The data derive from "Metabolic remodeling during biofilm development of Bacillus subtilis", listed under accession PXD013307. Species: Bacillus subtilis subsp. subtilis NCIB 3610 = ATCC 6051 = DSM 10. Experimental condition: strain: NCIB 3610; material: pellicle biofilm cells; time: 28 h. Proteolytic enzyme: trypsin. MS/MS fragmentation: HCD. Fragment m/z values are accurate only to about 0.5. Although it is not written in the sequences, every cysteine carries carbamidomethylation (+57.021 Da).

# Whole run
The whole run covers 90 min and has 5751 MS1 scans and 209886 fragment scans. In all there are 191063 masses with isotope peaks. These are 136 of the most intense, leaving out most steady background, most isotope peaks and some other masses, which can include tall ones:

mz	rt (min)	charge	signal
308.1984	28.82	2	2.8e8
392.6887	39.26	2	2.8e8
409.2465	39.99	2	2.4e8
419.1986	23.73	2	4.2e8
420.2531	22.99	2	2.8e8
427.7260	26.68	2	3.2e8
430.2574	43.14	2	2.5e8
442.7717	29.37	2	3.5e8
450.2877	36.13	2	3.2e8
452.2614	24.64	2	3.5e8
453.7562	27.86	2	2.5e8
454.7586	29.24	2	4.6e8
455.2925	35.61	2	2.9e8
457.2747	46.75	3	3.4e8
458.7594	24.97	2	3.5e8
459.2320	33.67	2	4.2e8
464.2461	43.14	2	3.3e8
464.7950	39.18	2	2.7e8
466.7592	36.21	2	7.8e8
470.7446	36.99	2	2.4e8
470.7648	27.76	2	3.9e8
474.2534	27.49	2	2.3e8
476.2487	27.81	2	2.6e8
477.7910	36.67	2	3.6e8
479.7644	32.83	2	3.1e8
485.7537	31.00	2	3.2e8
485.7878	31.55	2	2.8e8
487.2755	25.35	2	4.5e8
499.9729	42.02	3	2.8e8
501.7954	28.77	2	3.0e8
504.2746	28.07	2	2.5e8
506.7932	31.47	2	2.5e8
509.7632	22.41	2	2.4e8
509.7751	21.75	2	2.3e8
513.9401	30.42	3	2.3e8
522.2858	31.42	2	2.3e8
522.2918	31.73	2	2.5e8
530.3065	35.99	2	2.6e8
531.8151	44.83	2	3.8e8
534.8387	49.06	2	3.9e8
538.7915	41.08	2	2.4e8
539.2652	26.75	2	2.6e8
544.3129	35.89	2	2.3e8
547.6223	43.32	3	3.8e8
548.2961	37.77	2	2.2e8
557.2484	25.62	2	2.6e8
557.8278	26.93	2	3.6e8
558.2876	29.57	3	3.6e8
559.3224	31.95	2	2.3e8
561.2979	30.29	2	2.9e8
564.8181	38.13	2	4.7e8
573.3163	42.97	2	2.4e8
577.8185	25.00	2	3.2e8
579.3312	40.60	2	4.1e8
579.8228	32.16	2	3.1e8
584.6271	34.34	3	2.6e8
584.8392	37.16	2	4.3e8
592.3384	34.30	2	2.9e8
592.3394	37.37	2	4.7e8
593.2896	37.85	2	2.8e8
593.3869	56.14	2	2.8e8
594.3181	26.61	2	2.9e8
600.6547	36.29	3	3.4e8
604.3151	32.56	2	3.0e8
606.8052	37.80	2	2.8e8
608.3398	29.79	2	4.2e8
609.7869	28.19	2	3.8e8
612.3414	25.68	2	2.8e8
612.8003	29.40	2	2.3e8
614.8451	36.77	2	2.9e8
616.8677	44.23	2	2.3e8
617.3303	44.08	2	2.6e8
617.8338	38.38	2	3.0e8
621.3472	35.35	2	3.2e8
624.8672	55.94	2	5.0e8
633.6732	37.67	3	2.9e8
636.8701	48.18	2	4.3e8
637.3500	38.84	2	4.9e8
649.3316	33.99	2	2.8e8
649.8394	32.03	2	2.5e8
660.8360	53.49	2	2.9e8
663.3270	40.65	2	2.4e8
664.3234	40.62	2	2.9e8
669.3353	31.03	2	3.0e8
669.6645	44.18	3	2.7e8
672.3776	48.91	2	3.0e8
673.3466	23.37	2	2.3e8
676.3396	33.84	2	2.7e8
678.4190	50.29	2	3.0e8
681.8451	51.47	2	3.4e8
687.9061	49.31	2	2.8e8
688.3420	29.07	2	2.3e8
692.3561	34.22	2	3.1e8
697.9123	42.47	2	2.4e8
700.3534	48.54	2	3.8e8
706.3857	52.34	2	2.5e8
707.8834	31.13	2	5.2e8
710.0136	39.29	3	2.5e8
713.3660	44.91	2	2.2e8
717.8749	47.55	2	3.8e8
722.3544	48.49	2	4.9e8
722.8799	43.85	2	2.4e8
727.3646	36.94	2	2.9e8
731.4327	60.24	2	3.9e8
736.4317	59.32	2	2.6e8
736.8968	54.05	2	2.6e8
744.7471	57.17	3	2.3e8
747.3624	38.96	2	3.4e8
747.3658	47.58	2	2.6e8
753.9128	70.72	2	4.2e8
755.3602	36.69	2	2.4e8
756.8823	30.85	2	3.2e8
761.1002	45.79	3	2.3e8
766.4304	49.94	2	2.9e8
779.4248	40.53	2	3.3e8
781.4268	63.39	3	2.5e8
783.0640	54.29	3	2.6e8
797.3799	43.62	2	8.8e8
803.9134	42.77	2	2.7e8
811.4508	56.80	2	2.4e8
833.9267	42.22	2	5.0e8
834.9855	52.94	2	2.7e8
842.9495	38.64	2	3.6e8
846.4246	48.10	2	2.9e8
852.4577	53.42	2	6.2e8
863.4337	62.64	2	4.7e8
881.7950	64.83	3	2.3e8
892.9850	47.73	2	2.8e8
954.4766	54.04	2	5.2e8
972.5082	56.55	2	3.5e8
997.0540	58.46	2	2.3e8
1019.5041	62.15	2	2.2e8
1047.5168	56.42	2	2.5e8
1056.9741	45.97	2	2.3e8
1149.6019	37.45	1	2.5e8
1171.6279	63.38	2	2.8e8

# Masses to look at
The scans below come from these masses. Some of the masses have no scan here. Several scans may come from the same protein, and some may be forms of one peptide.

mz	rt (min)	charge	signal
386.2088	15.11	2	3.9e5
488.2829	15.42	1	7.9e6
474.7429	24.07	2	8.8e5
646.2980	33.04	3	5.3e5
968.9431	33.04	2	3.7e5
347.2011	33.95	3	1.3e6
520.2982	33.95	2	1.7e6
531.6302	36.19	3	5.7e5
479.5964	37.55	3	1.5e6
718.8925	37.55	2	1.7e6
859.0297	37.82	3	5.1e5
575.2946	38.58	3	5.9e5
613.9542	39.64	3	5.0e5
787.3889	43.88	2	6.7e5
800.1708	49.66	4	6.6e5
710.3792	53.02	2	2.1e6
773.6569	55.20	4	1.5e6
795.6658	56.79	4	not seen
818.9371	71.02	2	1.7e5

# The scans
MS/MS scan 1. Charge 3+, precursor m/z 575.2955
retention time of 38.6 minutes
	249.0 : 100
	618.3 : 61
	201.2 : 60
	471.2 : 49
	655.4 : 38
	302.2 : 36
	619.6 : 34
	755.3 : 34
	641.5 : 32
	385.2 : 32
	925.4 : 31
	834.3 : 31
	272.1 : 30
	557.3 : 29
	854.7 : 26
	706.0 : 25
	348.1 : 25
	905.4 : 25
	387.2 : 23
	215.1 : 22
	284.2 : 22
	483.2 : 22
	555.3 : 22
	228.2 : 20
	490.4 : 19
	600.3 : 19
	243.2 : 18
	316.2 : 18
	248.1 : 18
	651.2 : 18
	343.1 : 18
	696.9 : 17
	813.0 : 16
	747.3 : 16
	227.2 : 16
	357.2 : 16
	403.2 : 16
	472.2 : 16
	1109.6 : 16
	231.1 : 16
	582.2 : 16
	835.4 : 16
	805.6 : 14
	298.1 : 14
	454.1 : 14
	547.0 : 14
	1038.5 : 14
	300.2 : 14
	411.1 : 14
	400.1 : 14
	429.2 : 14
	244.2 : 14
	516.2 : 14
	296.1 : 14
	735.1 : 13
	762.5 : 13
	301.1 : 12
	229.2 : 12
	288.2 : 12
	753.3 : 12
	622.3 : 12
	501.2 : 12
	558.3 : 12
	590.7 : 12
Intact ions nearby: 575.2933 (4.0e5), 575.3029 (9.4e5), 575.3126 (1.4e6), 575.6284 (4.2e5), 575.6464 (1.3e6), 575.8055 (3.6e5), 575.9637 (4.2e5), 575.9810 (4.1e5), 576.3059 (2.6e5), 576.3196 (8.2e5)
Proposed peptide: LSLETGSMASFEPARK, 99%
Source protein: Uncharacterized N-acetyltransferase YsnE (ysnE, P94562)
Marked peaks: 618.3 (b12-H2O²⁺); 201.2 (b2); 471.2 (y4); 641.5 (y12²⁺); 834.3 (y7); 706.0 (y13²⁺); 905.4 (y8); 600.3 (y5); 747.3 (y6); 357.2 (y3-NH3); 472.2 (y4+i); 835.4 (y7+i); 296.1 (b3-H2O); 762.5 (y14²⁺); 590.7 (y11²⁺)

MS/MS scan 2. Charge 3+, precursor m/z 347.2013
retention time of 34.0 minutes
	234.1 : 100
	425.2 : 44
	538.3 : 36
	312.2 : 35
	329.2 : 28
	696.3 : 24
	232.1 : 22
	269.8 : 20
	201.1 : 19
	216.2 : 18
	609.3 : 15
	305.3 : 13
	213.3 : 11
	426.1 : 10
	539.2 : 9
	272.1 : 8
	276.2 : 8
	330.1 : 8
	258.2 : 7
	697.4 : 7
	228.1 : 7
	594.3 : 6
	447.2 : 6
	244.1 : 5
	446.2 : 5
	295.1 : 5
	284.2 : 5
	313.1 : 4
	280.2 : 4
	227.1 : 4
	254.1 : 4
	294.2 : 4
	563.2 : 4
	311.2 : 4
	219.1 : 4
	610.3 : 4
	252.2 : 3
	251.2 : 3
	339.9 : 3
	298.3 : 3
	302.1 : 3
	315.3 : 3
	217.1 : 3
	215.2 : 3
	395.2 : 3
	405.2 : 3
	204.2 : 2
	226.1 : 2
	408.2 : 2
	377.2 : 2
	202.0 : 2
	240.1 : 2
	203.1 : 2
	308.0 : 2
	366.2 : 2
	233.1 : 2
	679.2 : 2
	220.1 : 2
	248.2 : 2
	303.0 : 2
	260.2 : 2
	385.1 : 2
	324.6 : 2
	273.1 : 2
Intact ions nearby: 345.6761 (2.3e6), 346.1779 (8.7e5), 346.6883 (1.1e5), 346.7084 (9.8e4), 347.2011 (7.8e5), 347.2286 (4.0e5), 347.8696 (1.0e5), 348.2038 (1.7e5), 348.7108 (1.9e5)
Proposed peptide: ETISALLHR, 99%
Source protein: Uncharacterized HTH-type transcriptional regulator YybA (yybA, P37503)
Marked peaks: 425.2 (y3); 538.3 (y4); 312.2 (y2); 696.3 (y6); 269.8 (y4²⁺); 216.2 (b4²⁺); 609.3 (y5); 305.3 (y5²⁺); 213.3 (y3²⁺); 426.1 (y3+i); 539.2 (y4+i); 697.4 (y6+i); 295.1 (y2-NH3); 610.3 (y5+i); 405.2 (y7²⁺)

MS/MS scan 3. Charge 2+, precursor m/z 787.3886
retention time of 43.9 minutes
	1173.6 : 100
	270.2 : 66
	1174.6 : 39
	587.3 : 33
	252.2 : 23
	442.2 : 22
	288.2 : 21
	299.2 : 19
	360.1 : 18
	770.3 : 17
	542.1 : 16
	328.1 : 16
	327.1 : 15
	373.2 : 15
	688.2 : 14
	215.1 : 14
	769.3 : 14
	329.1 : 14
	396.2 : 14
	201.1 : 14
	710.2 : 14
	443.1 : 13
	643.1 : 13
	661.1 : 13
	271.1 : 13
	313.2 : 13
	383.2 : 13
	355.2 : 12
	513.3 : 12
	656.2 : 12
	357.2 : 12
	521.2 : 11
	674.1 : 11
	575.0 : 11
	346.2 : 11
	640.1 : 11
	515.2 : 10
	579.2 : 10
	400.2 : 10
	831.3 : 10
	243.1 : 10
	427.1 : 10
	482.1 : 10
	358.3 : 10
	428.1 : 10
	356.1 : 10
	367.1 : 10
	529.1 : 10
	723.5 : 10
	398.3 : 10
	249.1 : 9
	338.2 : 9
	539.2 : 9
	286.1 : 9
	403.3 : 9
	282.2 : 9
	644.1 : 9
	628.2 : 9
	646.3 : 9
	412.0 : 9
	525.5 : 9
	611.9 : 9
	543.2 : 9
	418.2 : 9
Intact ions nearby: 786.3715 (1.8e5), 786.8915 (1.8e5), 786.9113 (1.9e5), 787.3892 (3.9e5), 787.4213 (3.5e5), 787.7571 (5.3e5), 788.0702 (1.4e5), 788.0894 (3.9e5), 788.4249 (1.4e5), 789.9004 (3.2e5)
Proposed peptide: unknown

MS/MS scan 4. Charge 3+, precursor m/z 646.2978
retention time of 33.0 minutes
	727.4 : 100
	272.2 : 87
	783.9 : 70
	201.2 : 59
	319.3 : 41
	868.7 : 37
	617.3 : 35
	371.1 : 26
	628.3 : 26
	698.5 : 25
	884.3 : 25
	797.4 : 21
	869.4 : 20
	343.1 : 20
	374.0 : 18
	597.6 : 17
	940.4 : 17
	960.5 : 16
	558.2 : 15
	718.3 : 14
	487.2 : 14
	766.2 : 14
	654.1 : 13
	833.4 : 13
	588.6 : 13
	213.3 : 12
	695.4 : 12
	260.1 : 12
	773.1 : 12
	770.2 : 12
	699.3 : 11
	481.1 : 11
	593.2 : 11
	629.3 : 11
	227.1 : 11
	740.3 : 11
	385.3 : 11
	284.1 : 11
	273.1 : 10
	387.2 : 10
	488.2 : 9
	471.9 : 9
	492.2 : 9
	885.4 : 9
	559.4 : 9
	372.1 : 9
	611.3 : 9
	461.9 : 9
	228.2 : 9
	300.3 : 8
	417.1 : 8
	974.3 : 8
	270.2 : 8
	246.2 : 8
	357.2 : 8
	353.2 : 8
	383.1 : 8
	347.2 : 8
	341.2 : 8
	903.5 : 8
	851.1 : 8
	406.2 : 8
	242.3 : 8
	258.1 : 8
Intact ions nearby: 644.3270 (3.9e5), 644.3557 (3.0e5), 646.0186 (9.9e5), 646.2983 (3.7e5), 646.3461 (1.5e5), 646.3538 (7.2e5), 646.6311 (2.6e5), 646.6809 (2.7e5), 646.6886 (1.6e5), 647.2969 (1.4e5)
Proposed peptide: EGEHSTEVALSGFTSEEK, 99%
Source protein: Uncharacterized HTH-type transcriptional regulator YybA (yybA, P37503)
Marked peaks: 884.3 (y8); 797.4 (y7); 869.4 (b8); 940.4 (b9); 770.2 (b7); 593.2 (y5); 227.1 (b4²⁺); 740.3 (y6); 387.2 (y3-H2O); 492.2 (y4); 885.4 (y8+i); 461.9 (b9-H2O²⁺); 258.1 (y2-H2O)

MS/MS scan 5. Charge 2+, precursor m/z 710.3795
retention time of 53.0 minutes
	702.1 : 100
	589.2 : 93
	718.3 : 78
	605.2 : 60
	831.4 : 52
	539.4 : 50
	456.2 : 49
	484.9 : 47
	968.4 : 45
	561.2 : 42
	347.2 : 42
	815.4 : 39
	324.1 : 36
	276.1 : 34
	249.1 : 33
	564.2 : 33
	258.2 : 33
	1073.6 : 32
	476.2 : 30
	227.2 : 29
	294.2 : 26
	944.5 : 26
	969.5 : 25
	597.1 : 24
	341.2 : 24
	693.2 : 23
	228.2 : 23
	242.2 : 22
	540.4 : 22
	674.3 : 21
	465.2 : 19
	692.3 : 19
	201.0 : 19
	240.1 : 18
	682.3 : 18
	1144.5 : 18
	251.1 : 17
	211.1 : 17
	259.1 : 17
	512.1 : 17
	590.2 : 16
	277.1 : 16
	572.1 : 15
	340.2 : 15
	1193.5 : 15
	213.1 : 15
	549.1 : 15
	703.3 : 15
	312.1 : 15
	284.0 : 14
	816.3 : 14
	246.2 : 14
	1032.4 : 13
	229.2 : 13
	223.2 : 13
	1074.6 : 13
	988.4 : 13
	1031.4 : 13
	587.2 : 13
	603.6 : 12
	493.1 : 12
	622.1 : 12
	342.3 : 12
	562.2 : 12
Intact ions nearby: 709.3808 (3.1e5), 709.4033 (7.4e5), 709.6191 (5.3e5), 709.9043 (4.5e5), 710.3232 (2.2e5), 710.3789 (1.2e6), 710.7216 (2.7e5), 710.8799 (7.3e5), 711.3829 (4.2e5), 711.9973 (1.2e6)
Proposed peptide: [-17.0265]-QVLQHIIEEAEK, 99%
Source protein: Uncharacterized N-acetyltransferase YsnE (ysnE, P94562)
Marked peaks: 589.2 (b5); 718.3 (y6); 605.2 (y5); 831.4 (y7); 484.9 (y8²⁺); 968.4 (y8); 347.2 (y3); 815.4 (b7); 324.1 (b3); 276.1 (y2); 1073.6 (b9); 476.2 (y4); 944.5 (b8); 969.5 (y8+i); 1144.5 (b10); 211.1 (b2); 590.2 (b5+i); 572.1 (b5-NH3); 816.3 (b7+i); 1074.6 (b9+i)

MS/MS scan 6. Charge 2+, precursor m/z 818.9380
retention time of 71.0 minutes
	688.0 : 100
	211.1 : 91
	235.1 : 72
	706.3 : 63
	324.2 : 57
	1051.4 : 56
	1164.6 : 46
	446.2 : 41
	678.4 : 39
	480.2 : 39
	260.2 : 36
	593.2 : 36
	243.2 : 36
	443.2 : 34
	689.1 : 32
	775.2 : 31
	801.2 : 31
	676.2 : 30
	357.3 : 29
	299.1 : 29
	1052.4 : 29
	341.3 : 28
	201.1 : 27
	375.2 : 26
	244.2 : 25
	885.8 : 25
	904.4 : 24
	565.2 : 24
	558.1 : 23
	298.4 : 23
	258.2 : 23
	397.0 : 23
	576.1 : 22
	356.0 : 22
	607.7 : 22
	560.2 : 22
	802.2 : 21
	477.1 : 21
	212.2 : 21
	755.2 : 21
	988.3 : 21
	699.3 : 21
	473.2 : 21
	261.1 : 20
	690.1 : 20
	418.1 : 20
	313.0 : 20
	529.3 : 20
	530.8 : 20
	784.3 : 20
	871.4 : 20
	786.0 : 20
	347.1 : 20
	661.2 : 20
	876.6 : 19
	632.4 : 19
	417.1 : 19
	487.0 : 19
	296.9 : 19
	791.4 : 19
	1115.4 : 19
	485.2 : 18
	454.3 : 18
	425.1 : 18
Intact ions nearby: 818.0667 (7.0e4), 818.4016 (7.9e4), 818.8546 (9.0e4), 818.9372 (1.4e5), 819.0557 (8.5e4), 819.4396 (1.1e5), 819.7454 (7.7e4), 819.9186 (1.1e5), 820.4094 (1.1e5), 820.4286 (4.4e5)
Proposed peptide: YVPLLFEVWDDIK, 95%
Source protein: Uncharacterized protein YpoC (ypoC, P39789)
Marked peaks: 688.0 (y11²⁺); 235.1 (a2); 1051.4 (y8); 1164.6 (y9); 260.2 (y2); 775.2 (y6); 676.2 (y5); 1052.4 (y8+i); 375.2 (y3); 904.4 (y7); 473.2 (b4)

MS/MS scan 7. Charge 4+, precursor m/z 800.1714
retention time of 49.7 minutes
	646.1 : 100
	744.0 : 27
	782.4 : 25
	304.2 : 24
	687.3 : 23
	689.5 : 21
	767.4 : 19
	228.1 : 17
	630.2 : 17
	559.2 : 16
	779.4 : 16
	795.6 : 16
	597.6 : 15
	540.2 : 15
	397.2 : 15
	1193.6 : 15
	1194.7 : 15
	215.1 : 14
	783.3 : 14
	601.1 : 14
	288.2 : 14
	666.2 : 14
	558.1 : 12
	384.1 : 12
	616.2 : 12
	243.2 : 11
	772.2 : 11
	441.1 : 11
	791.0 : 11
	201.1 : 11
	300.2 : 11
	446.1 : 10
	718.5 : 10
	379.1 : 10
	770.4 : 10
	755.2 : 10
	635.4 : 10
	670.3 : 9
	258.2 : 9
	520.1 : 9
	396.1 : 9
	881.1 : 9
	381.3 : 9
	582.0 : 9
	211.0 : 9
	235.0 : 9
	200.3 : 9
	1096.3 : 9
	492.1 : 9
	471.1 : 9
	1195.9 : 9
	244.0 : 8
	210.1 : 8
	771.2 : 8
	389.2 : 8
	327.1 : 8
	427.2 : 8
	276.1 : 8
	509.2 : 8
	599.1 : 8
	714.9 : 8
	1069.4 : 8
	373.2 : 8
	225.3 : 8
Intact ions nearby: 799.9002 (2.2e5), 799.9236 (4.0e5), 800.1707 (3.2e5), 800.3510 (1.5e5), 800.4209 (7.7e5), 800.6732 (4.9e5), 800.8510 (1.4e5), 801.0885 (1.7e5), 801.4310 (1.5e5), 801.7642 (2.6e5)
Proposed peptide: QVVSLVNEHLHSMTLMSPPESIHALGLEK via the M+1 peak, 98%
Source protein: Uncharacterized N-acetyltransferase YsnE (ysnE, P94562)
Marked peaks: 646.1 (y12²⁺); 689.5 (y13²⁺); 767.4 (y7); 228.1 (b2); 630.2 (y6); 559.2 (y5); 779.4 (b14-H2O²⁺); 795.6 (parent-H2O⁴⁺); 397.2 (b4-NH3); 1193.6 (y11); 446.1 (y4); 755.2 (y14²⁺); 396.1 (b4-H2O); 211.0 (b2-NH3); 210.1 (b2-H2O); 389.2 (y3); 327.1 (b3); 276.1 (y2)

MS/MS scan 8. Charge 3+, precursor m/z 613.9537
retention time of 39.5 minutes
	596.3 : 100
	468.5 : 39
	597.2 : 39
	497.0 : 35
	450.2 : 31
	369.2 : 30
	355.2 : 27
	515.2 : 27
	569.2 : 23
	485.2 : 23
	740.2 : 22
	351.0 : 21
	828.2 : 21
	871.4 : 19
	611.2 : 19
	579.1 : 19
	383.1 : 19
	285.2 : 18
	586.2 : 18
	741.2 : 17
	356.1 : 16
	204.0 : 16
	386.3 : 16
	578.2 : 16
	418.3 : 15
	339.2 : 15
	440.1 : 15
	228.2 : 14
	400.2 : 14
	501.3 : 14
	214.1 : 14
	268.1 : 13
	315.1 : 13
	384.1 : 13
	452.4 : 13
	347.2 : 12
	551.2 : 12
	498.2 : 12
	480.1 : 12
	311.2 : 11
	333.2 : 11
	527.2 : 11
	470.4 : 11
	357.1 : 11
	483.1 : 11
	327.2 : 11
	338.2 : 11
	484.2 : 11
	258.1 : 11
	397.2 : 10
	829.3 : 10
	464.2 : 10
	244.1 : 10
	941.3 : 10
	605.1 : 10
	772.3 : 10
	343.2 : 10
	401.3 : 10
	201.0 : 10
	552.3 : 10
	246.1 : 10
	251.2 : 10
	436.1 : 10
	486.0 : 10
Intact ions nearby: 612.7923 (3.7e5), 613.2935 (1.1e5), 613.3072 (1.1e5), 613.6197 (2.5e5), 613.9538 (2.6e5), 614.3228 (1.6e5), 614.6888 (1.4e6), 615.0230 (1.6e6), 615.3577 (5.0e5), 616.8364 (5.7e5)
Proposed peptide: MSHISTGGGASLEFMEGK via the M+1 peak, 90%
Source protein: Phosphoglycerate kinase (pgk, P40924)
Marked peaks: 450.2 (b10²⁺); 740.2 (y6); 828.2 (b9); 611.2 (y5); 204.0 (y2); 386.3 (b8²⁺); 315.1 (y3-H2O); 333.2 (y3); 829.3 (b9+i); 464.2 (y4)

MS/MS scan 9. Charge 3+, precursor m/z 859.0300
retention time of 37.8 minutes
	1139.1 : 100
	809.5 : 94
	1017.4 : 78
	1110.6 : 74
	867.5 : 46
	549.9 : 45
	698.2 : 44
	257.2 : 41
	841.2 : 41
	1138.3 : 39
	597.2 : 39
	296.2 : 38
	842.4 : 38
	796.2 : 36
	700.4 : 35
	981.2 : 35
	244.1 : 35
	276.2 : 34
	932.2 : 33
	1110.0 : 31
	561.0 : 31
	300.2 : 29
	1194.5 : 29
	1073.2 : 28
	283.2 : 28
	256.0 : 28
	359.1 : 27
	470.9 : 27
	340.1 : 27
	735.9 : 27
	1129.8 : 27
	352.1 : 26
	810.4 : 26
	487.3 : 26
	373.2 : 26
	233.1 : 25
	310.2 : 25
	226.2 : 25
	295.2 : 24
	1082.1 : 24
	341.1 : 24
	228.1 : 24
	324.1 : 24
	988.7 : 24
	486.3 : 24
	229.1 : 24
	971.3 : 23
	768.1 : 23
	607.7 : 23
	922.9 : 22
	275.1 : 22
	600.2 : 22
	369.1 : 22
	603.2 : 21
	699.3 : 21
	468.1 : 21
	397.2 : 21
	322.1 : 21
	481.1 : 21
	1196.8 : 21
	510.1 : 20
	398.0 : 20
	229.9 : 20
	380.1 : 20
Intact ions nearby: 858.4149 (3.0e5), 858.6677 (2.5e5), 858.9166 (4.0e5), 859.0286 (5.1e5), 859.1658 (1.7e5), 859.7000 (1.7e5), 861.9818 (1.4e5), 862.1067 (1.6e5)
Proposed peptide: GNQGGEGNEDFAGEDREDAFSAFR, 90%
Source protein: Uncharacterized peptidase YtmA (ytmA, O34493)
Marked peaks: 809.5 (y14²⁺); 1017.4 (y18²⁺); 549.9 (y9²⁺); 698.2 (y6); 1138.3 (y21²⁺); 700.4 (y12²⁺); 1110.0 (y20²⁺); 300.2 (b3); 340.1 (b4-NH3); 735.9 (y13²⁺); 988.7 (y17²⁺); 600.2 (b7); 699.3 (y6+i); 397.2 (b5-NH3); 322.1 (y2)

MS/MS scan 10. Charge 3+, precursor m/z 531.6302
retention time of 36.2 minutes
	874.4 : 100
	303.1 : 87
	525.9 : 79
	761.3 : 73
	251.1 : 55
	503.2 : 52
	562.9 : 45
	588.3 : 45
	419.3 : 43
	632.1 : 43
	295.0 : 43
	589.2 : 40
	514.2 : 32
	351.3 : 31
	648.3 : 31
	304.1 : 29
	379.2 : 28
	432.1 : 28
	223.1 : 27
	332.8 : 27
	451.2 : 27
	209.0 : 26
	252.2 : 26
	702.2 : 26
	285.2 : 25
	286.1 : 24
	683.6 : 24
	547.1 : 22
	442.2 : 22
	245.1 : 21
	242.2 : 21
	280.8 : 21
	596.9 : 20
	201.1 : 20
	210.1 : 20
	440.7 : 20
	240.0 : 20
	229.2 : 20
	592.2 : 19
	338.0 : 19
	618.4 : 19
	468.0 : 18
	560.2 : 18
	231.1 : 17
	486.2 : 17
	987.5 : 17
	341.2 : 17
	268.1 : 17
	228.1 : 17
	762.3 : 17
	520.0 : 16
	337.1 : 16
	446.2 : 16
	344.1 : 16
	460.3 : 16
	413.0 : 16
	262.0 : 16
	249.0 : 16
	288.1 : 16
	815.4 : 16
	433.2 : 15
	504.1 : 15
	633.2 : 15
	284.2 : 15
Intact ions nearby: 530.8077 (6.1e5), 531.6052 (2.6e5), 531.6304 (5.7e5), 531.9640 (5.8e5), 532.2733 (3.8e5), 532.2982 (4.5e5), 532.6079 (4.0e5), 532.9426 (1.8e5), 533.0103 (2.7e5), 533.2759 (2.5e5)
Proposed peptide: QVLQHIIEEAEKR, 99%
Source protein: Uncharacterized N-acetyltransferase YsnE (ysnE, P94562)
Marked peaks: 874.4 (y7); 303.1 (y2); 525.9 (parent-H2O³⁺); 761.3 (y6); 503.2 (y4); 562.9 (y9²⁺); 588.3 (b5-H2O); 632.1 (y5); 351.3 (b6-H2O²⁺); 432.1 (y3); 451.2 (b4-H2O); 683.6 (y11²⁺); 486.2 (y4-NH3); 987.5 (y8); 341.2 (b3); 228.1 (b2); 762.3 (y6+i); 504.1 (y4+i); 633.2 (y5+i)

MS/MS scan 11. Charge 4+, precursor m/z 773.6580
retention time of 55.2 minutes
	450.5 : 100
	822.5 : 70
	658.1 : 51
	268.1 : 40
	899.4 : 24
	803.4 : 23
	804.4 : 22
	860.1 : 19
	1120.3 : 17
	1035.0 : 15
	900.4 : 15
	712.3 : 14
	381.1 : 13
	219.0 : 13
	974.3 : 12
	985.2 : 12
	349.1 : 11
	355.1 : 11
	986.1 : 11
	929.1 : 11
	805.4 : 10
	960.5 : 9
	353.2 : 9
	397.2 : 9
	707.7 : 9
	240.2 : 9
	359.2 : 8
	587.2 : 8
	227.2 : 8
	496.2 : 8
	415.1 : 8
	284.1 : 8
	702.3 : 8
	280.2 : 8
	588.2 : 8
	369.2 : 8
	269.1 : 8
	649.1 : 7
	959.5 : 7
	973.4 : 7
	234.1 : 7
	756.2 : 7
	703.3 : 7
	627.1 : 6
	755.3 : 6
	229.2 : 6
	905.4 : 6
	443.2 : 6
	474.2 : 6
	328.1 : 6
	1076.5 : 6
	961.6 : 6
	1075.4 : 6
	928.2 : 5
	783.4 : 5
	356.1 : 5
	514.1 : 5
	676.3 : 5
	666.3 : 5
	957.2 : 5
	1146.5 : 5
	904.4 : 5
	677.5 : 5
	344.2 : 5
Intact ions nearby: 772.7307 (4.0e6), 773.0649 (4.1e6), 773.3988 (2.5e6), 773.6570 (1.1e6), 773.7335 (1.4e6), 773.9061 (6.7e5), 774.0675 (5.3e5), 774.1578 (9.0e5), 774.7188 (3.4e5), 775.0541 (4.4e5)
Proposed peptide: no peptide assigned

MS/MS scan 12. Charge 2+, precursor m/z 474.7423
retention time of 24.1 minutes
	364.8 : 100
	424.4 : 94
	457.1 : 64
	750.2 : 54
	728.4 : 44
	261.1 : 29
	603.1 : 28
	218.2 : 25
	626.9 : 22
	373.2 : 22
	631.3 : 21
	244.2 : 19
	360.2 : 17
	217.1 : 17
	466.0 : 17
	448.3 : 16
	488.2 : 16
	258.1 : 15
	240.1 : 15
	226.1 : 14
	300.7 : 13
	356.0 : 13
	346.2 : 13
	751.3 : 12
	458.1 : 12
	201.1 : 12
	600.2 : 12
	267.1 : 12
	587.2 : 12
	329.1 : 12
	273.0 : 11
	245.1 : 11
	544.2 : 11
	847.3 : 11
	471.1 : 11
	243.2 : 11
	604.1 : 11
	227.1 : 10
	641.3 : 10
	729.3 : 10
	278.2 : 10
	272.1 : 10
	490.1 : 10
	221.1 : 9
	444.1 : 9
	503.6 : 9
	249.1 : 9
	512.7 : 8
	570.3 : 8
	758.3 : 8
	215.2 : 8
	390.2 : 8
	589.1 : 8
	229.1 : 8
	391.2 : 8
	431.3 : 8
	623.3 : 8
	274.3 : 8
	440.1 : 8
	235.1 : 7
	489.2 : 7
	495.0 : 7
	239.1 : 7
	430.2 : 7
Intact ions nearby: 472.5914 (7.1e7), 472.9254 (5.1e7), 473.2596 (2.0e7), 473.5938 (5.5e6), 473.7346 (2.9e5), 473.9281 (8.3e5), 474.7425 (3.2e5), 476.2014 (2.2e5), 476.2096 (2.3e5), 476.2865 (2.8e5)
Proposed peptide: TPFDQVNK, 99%
Source protein: Uncharacterized peptidase YtmA (ytmA, O34493)
Marked peaks: 424.4 (y7²⁺); 750.2 (y6); 261.1 (y2); 603.1 (y5); 360.2 (y3); 466.0 (parent-H2O²⁺); 488.2 (y4); 346.2 (b3); 751.3 (y6+i); 847.3 (y7); 604.1 (y5+i); 589.1 (b5)

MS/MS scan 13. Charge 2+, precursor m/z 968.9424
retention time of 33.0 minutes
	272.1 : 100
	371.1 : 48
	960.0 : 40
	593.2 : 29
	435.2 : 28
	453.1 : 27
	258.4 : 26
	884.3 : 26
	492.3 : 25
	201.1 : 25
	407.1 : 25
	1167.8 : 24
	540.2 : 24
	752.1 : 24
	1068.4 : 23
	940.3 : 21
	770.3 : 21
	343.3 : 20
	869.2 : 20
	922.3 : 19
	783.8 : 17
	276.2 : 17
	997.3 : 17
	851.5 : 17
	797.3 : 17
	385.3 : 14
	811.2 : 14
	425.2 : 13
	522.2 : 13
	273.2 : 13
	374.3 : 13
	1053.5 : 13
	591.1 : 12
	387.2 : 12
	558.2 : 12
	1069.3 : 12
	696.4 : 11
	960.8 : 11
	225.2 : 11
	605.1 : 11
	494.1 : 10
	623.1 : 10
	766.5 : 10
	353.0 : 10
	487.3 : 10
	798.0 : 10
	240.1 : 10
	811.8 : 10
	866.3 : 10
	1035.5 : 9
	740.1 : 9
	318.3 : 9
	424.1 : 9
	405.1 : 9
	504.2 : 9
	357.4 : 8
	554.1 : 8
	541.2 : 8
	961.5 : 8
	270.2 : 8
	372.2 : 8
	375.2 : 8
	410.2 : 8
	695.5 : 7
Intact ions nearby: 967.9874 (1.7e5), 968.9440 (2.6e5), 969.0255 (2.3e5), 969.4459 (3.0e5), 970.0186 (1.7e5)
The same neutral mass as scan 4, in a different charge state and at about the same time. Recurring here: that scan's b7, b8, b9, y4, y5, y6, y7 and y8.
Proposed peptide: EGEHSTEVALSGFTSEEK, 99%
Source protein: Uncharacterized HTH-type transcriptional regulator YybA (yybA, P37503)
Marked peaks: 960.0 (parent-H2O²⁺); 593.2 (y5); 453.1 (b4); 884.3 (y8); 492.3 (y4); 540.2 (b5); 752.1 (b7-H2O); 1068.4 (y10); 940.3 (b9); 770.3 (b7); 869.2 (b8); 922.3 (b9-H2O); 276.2 (y2); 997.3 (y9); 797.3 (y7); 522.2 (b5-H2O); 1053.5 (b10); 1069.3 (y10+i); 623.1 (b6-H2O); 866.3 (y8-H2O); 1035.5 (b10-H2O); 740.1 (y6); 405.1 (y3); 541.2 (b5+i)

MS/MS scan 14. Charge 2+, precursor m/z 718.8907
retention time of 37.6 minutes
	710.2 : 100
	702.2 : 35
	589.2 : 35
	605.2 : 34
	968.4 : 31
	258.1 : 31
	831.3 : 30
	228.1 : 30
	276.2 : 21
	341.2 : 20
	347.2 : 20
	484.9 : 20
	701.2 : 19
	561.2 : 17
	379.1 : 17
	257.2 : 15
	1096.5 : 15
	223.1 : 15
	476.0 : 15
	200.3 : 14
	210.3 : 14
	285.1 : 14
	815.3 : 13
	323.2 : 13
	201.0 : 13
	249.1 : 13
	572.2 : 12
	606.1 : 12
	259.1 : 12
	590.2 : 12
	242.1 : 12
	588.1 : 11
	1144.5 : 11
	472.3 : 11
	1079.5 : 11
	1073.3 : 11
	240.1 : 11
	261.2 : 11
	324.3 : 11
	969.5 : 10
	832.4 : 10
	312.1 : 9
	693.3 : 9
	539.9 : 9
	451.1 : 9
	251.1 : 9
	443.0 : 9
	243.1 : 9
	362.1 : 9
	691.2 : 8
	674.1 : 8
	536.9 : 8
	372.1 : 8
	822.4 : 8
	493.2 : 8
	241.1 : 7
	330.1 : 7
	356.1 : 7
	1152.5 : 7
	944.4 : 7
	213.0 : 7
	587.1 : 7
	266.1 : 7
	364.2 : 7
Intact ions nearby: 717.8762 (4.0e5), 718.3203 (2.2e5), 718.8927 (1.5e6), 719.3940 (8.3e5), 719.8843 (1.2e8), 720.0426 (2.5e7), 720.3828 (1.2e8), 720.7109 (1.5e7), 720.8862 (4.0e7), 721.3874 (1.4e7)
Against scan 5, the neutral mass is about 17.02 Da heavier. Shared peaks include scan 5's y2, y3, y5, y7, y8 and y8²⁺. Moved by the same mass: that scan's b2 to 228.1, b3 to 341.2.
Proposed peptide: QVLQHIIEEAEK, 99%
Source protein: Uncharacterized N-acetyltransferase YsnE (ysnE, P94562)
Marked peaks: 710.2 (parent-H2O²⁺); 589.2 (b5-NH3); 605.2 (y5); 968.4 (y8); 258.1 (y2-H2O); 831.3 (y7); 228.1 (b2); 276.2 (y2); 341.2 (b3); 347.2 (y3); 484.9 (y8²⁺); 701.2 (b6-H2O or y6-NH3); 1096.5 (y9); 323.2 (b3-H2O); 590.2 (b5-NH3+i); 1144.5 (b10-NH3); 1079.5 (y9-NH3); 969.5 (y8+i); 451.1 (b4-H2O); 330.1 (y3-NH3); 944.4 (b8-NH3); 587.1 (y5-H2O)

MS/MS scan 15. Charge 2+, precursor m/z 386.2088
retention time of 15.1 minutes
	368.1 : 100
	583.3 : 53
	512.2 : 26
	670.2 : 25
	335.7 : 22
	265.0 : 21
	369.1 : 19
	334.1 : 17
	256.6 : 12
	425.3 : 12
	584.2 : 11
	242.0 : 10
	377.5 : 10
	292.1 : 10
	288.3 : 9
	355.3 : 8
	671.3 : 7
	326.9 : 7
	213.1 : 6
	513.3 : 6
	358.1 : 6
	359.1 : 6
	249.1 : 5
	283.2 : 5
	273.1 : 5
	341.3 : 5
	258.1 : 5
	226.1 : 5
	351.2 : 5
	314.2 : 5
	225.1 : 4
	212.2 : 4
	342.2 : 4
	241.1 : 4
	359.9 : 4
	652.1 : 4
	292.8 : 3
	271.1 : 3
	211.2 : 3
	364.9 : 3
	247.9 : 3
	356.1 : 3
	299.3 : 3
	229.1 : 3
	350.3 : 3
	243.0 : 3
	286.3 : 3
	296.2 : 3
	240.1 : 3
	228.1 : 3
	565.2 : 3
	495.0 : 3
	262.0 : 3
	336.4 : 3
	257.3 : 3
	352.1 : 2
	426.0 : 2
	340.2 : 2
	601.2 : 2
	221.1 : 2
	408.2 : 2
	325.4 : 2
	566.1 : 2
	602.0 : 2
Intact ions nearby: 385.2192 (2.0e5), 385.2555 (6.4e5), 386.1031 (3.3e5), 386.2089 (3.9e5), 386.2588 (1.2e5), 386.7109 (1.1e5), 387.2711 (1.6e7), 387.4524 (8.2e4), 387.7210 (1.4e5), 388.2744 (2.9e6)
Proposed peptide: TSASHLR, 99%
Source protein: Uncharacterized N-acetyltransferase YsnE (ysnE, P94562)
Marked peaks: 583.3 (y5); 512.2 (y4); 670.2 (y6); 335.7 (y6²⁺); 256.6 (y4²⁺); 425.3 (y3); 584.2 (y5+i); 242.0 (b3-H2O); 377.5 (parent-H2O²⁺); 292.1 (y5²⁺); 288.3 (y2); 671.3 (y6+i); 513.3 (y4+i); 271.1 (y2-NH3); 408.2 (y3-NH3)

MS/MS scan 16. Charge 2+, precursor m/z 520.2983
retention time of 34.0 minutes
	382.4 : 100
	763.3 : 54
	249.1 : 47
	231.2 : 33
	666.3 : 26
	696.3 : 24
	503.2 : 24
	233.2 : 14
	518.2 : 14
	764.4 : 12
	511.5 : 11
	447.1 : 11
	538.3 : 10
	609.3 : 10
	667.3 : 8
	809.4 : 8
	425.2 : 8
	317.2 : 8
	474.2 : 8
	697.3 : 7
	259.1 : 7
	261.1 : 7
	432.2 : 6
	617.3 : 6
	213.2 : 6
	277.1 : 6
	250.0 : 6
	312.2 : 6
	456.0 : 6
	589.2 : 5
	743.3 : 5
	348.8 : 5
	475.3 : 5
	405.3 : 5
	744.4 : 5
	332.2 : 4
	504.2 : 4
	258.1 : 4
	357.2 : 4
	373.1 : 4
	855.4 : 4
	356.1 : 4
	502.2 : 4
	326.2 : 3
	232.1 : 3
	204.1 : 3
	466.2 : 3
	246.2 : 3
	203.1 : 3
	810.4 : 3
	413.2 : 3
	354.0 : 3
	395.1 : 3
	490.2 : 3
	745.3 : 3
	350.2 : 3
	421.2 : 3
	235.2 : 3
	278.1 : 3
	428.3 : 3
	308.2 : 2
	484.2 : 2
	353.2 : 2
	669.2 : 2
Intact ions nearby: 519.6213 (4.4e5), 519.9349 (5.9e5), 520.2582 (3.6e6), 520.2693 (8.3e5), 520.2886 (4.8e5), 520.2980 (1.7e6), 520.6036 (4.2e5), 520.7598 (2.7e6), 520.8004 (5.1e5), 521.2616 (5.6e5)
Same neutral mass as scan 2, at another charge and at about the same time. Shared peaks include scan 2's y2, y3, y4, y5 and y6.
Proposed peptide: ETISALLHR, 99%
Source protein: Uncharacterized HTH-type transcriptional regulator YybA (yybA, P37503)
Marked peaks: 231.2 (b2); 696.3 (y6); 511.5 (parent-H2O²⁺); 538.3 (y4); 609.3 (y5); 809.4 (y7); 425.2 (y3); 474.2 (a5); 697.3 (y6+i); 312.2 (y2); 502.2 (b5); 326.2 (b3-H2O); 203.1 (a2); 810.4 (y7+i); 413.2 (b4-H2O); 484.2 (b5-H2O)

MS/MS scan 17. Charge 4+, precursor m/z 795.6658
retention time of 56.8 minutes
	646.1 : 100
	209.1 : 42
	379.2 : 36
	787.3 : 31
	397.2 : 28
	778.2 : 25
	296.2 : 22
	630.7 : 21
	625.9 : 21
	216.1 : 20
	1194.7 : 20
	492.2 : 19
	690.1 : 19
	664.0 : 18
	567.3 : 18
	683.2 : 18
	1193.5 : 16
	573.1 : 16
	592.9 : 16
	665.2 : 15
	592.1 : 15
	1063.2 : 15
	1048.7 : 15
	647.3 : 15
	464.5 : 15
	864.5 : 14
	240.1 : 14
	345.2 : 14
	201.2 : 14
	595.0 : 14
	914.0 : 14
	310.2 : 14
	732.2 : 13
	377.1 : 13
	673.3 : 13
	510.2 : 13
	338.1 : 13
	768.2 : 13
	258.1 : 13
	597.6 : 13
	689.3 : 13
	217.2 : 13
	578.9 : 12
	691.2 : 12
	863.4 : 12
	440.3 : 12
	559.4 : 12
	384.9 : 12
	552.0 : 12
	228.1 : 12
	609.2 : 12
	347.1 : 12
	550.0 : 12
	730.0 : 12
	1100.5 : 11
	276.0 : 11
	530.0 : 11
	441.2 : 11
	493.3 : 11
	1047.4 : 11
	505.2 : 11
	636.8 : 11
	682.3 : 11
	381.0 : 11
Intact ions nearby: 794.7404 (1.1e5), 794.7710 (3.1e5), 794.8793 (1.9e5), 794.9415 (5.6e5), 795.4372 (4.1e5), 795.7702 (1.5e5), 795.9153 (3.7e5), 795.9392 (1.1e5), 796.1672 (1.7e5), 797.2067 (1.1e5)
Proposed peptide: [-17.0265]-QVVSLVNEHLHSMTLMSPPESIHALGLEK, 99%
Source protein: Uncharacterized N-acetyltransferase YsnE (ysnE, P94562)
Marked peaks: 646.1 (y12²⁺); 379.2 (b4-H2O); 397.2 (b4); 492.2 (b5-H2O); 664.0 (b12²⁺); 1193.5 (y11); 310.2 (b3); 510.2 (b5); 258.1 (y2-H2O); 559.4 (y5); 609.2 (b6); 276.0 (y2)

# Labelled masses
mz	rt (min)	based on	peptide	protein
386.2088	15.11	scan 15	TSASHLR	ysnE
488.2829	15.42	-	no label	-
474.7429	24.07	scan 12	TPFDQVNK	ytmA
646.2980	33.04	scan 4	EGEHSTEVALSGFTSEEK	yybA
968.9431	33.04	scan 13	EGEHSTEVALSGFTSEEK	yybA
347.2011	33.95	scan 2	ETISALLHR	yybA
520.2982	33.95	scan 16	ETISALLHR	yybA
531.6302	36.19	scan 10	QVLQHIIEEAEKR	ysnE
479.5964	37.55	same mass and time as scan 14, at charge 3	QVLQHIIEEAEK	ysnE
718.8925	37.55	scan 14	QVLQHIIEEAEK	ysnE
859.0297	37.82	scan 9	GNQGGEGNEDFAGEDREDAFSAFR	ytmA
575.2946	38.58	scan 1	LSLETGSMASFEPARK	ysnE
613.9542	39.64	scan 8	MSHISTGGGASLEFMEGK via the M+1 peak	pgk
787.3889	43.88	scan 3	no label	-
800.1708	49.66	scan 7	QVVSLVNEHLHSMTLMSPPESIHALGLEK via the M+1 peak	ysnE
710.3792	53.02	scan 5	[-17.0265]-QVLQHIIEEAEK	ysnE
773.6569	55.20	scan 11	no label	-
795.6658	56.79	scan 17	[-17.0265]-QVVSLVNEHLHSMTLMSPPESIHALGLEK	ysnE
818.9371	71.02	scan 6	YVPLLFEVWDDIK	ypoC

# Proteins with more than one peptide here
- Scans 1, 5, 7, 10, 14, 15 and 17: 5 peptides of Uncharacterized N-acetyltransferase YsnE (ysnE, P94562). These scans cover residues 12-40, 78-84, 90-102 and 107-122 of its 151 residues.
- Scans 2, 4, 13 and 16: 2 peptides of Uncharacterized HTH-type transcriptional regulator YybA (yybA, P37503). These scans cover residues 104-130 of its 150 residues.
- Scans 9 and 12: 2 peptides of Uncharacterized peptidase YtmA (ytmA, O34493). These scans cover residues 80-103 and 184-191 of its 257 residues.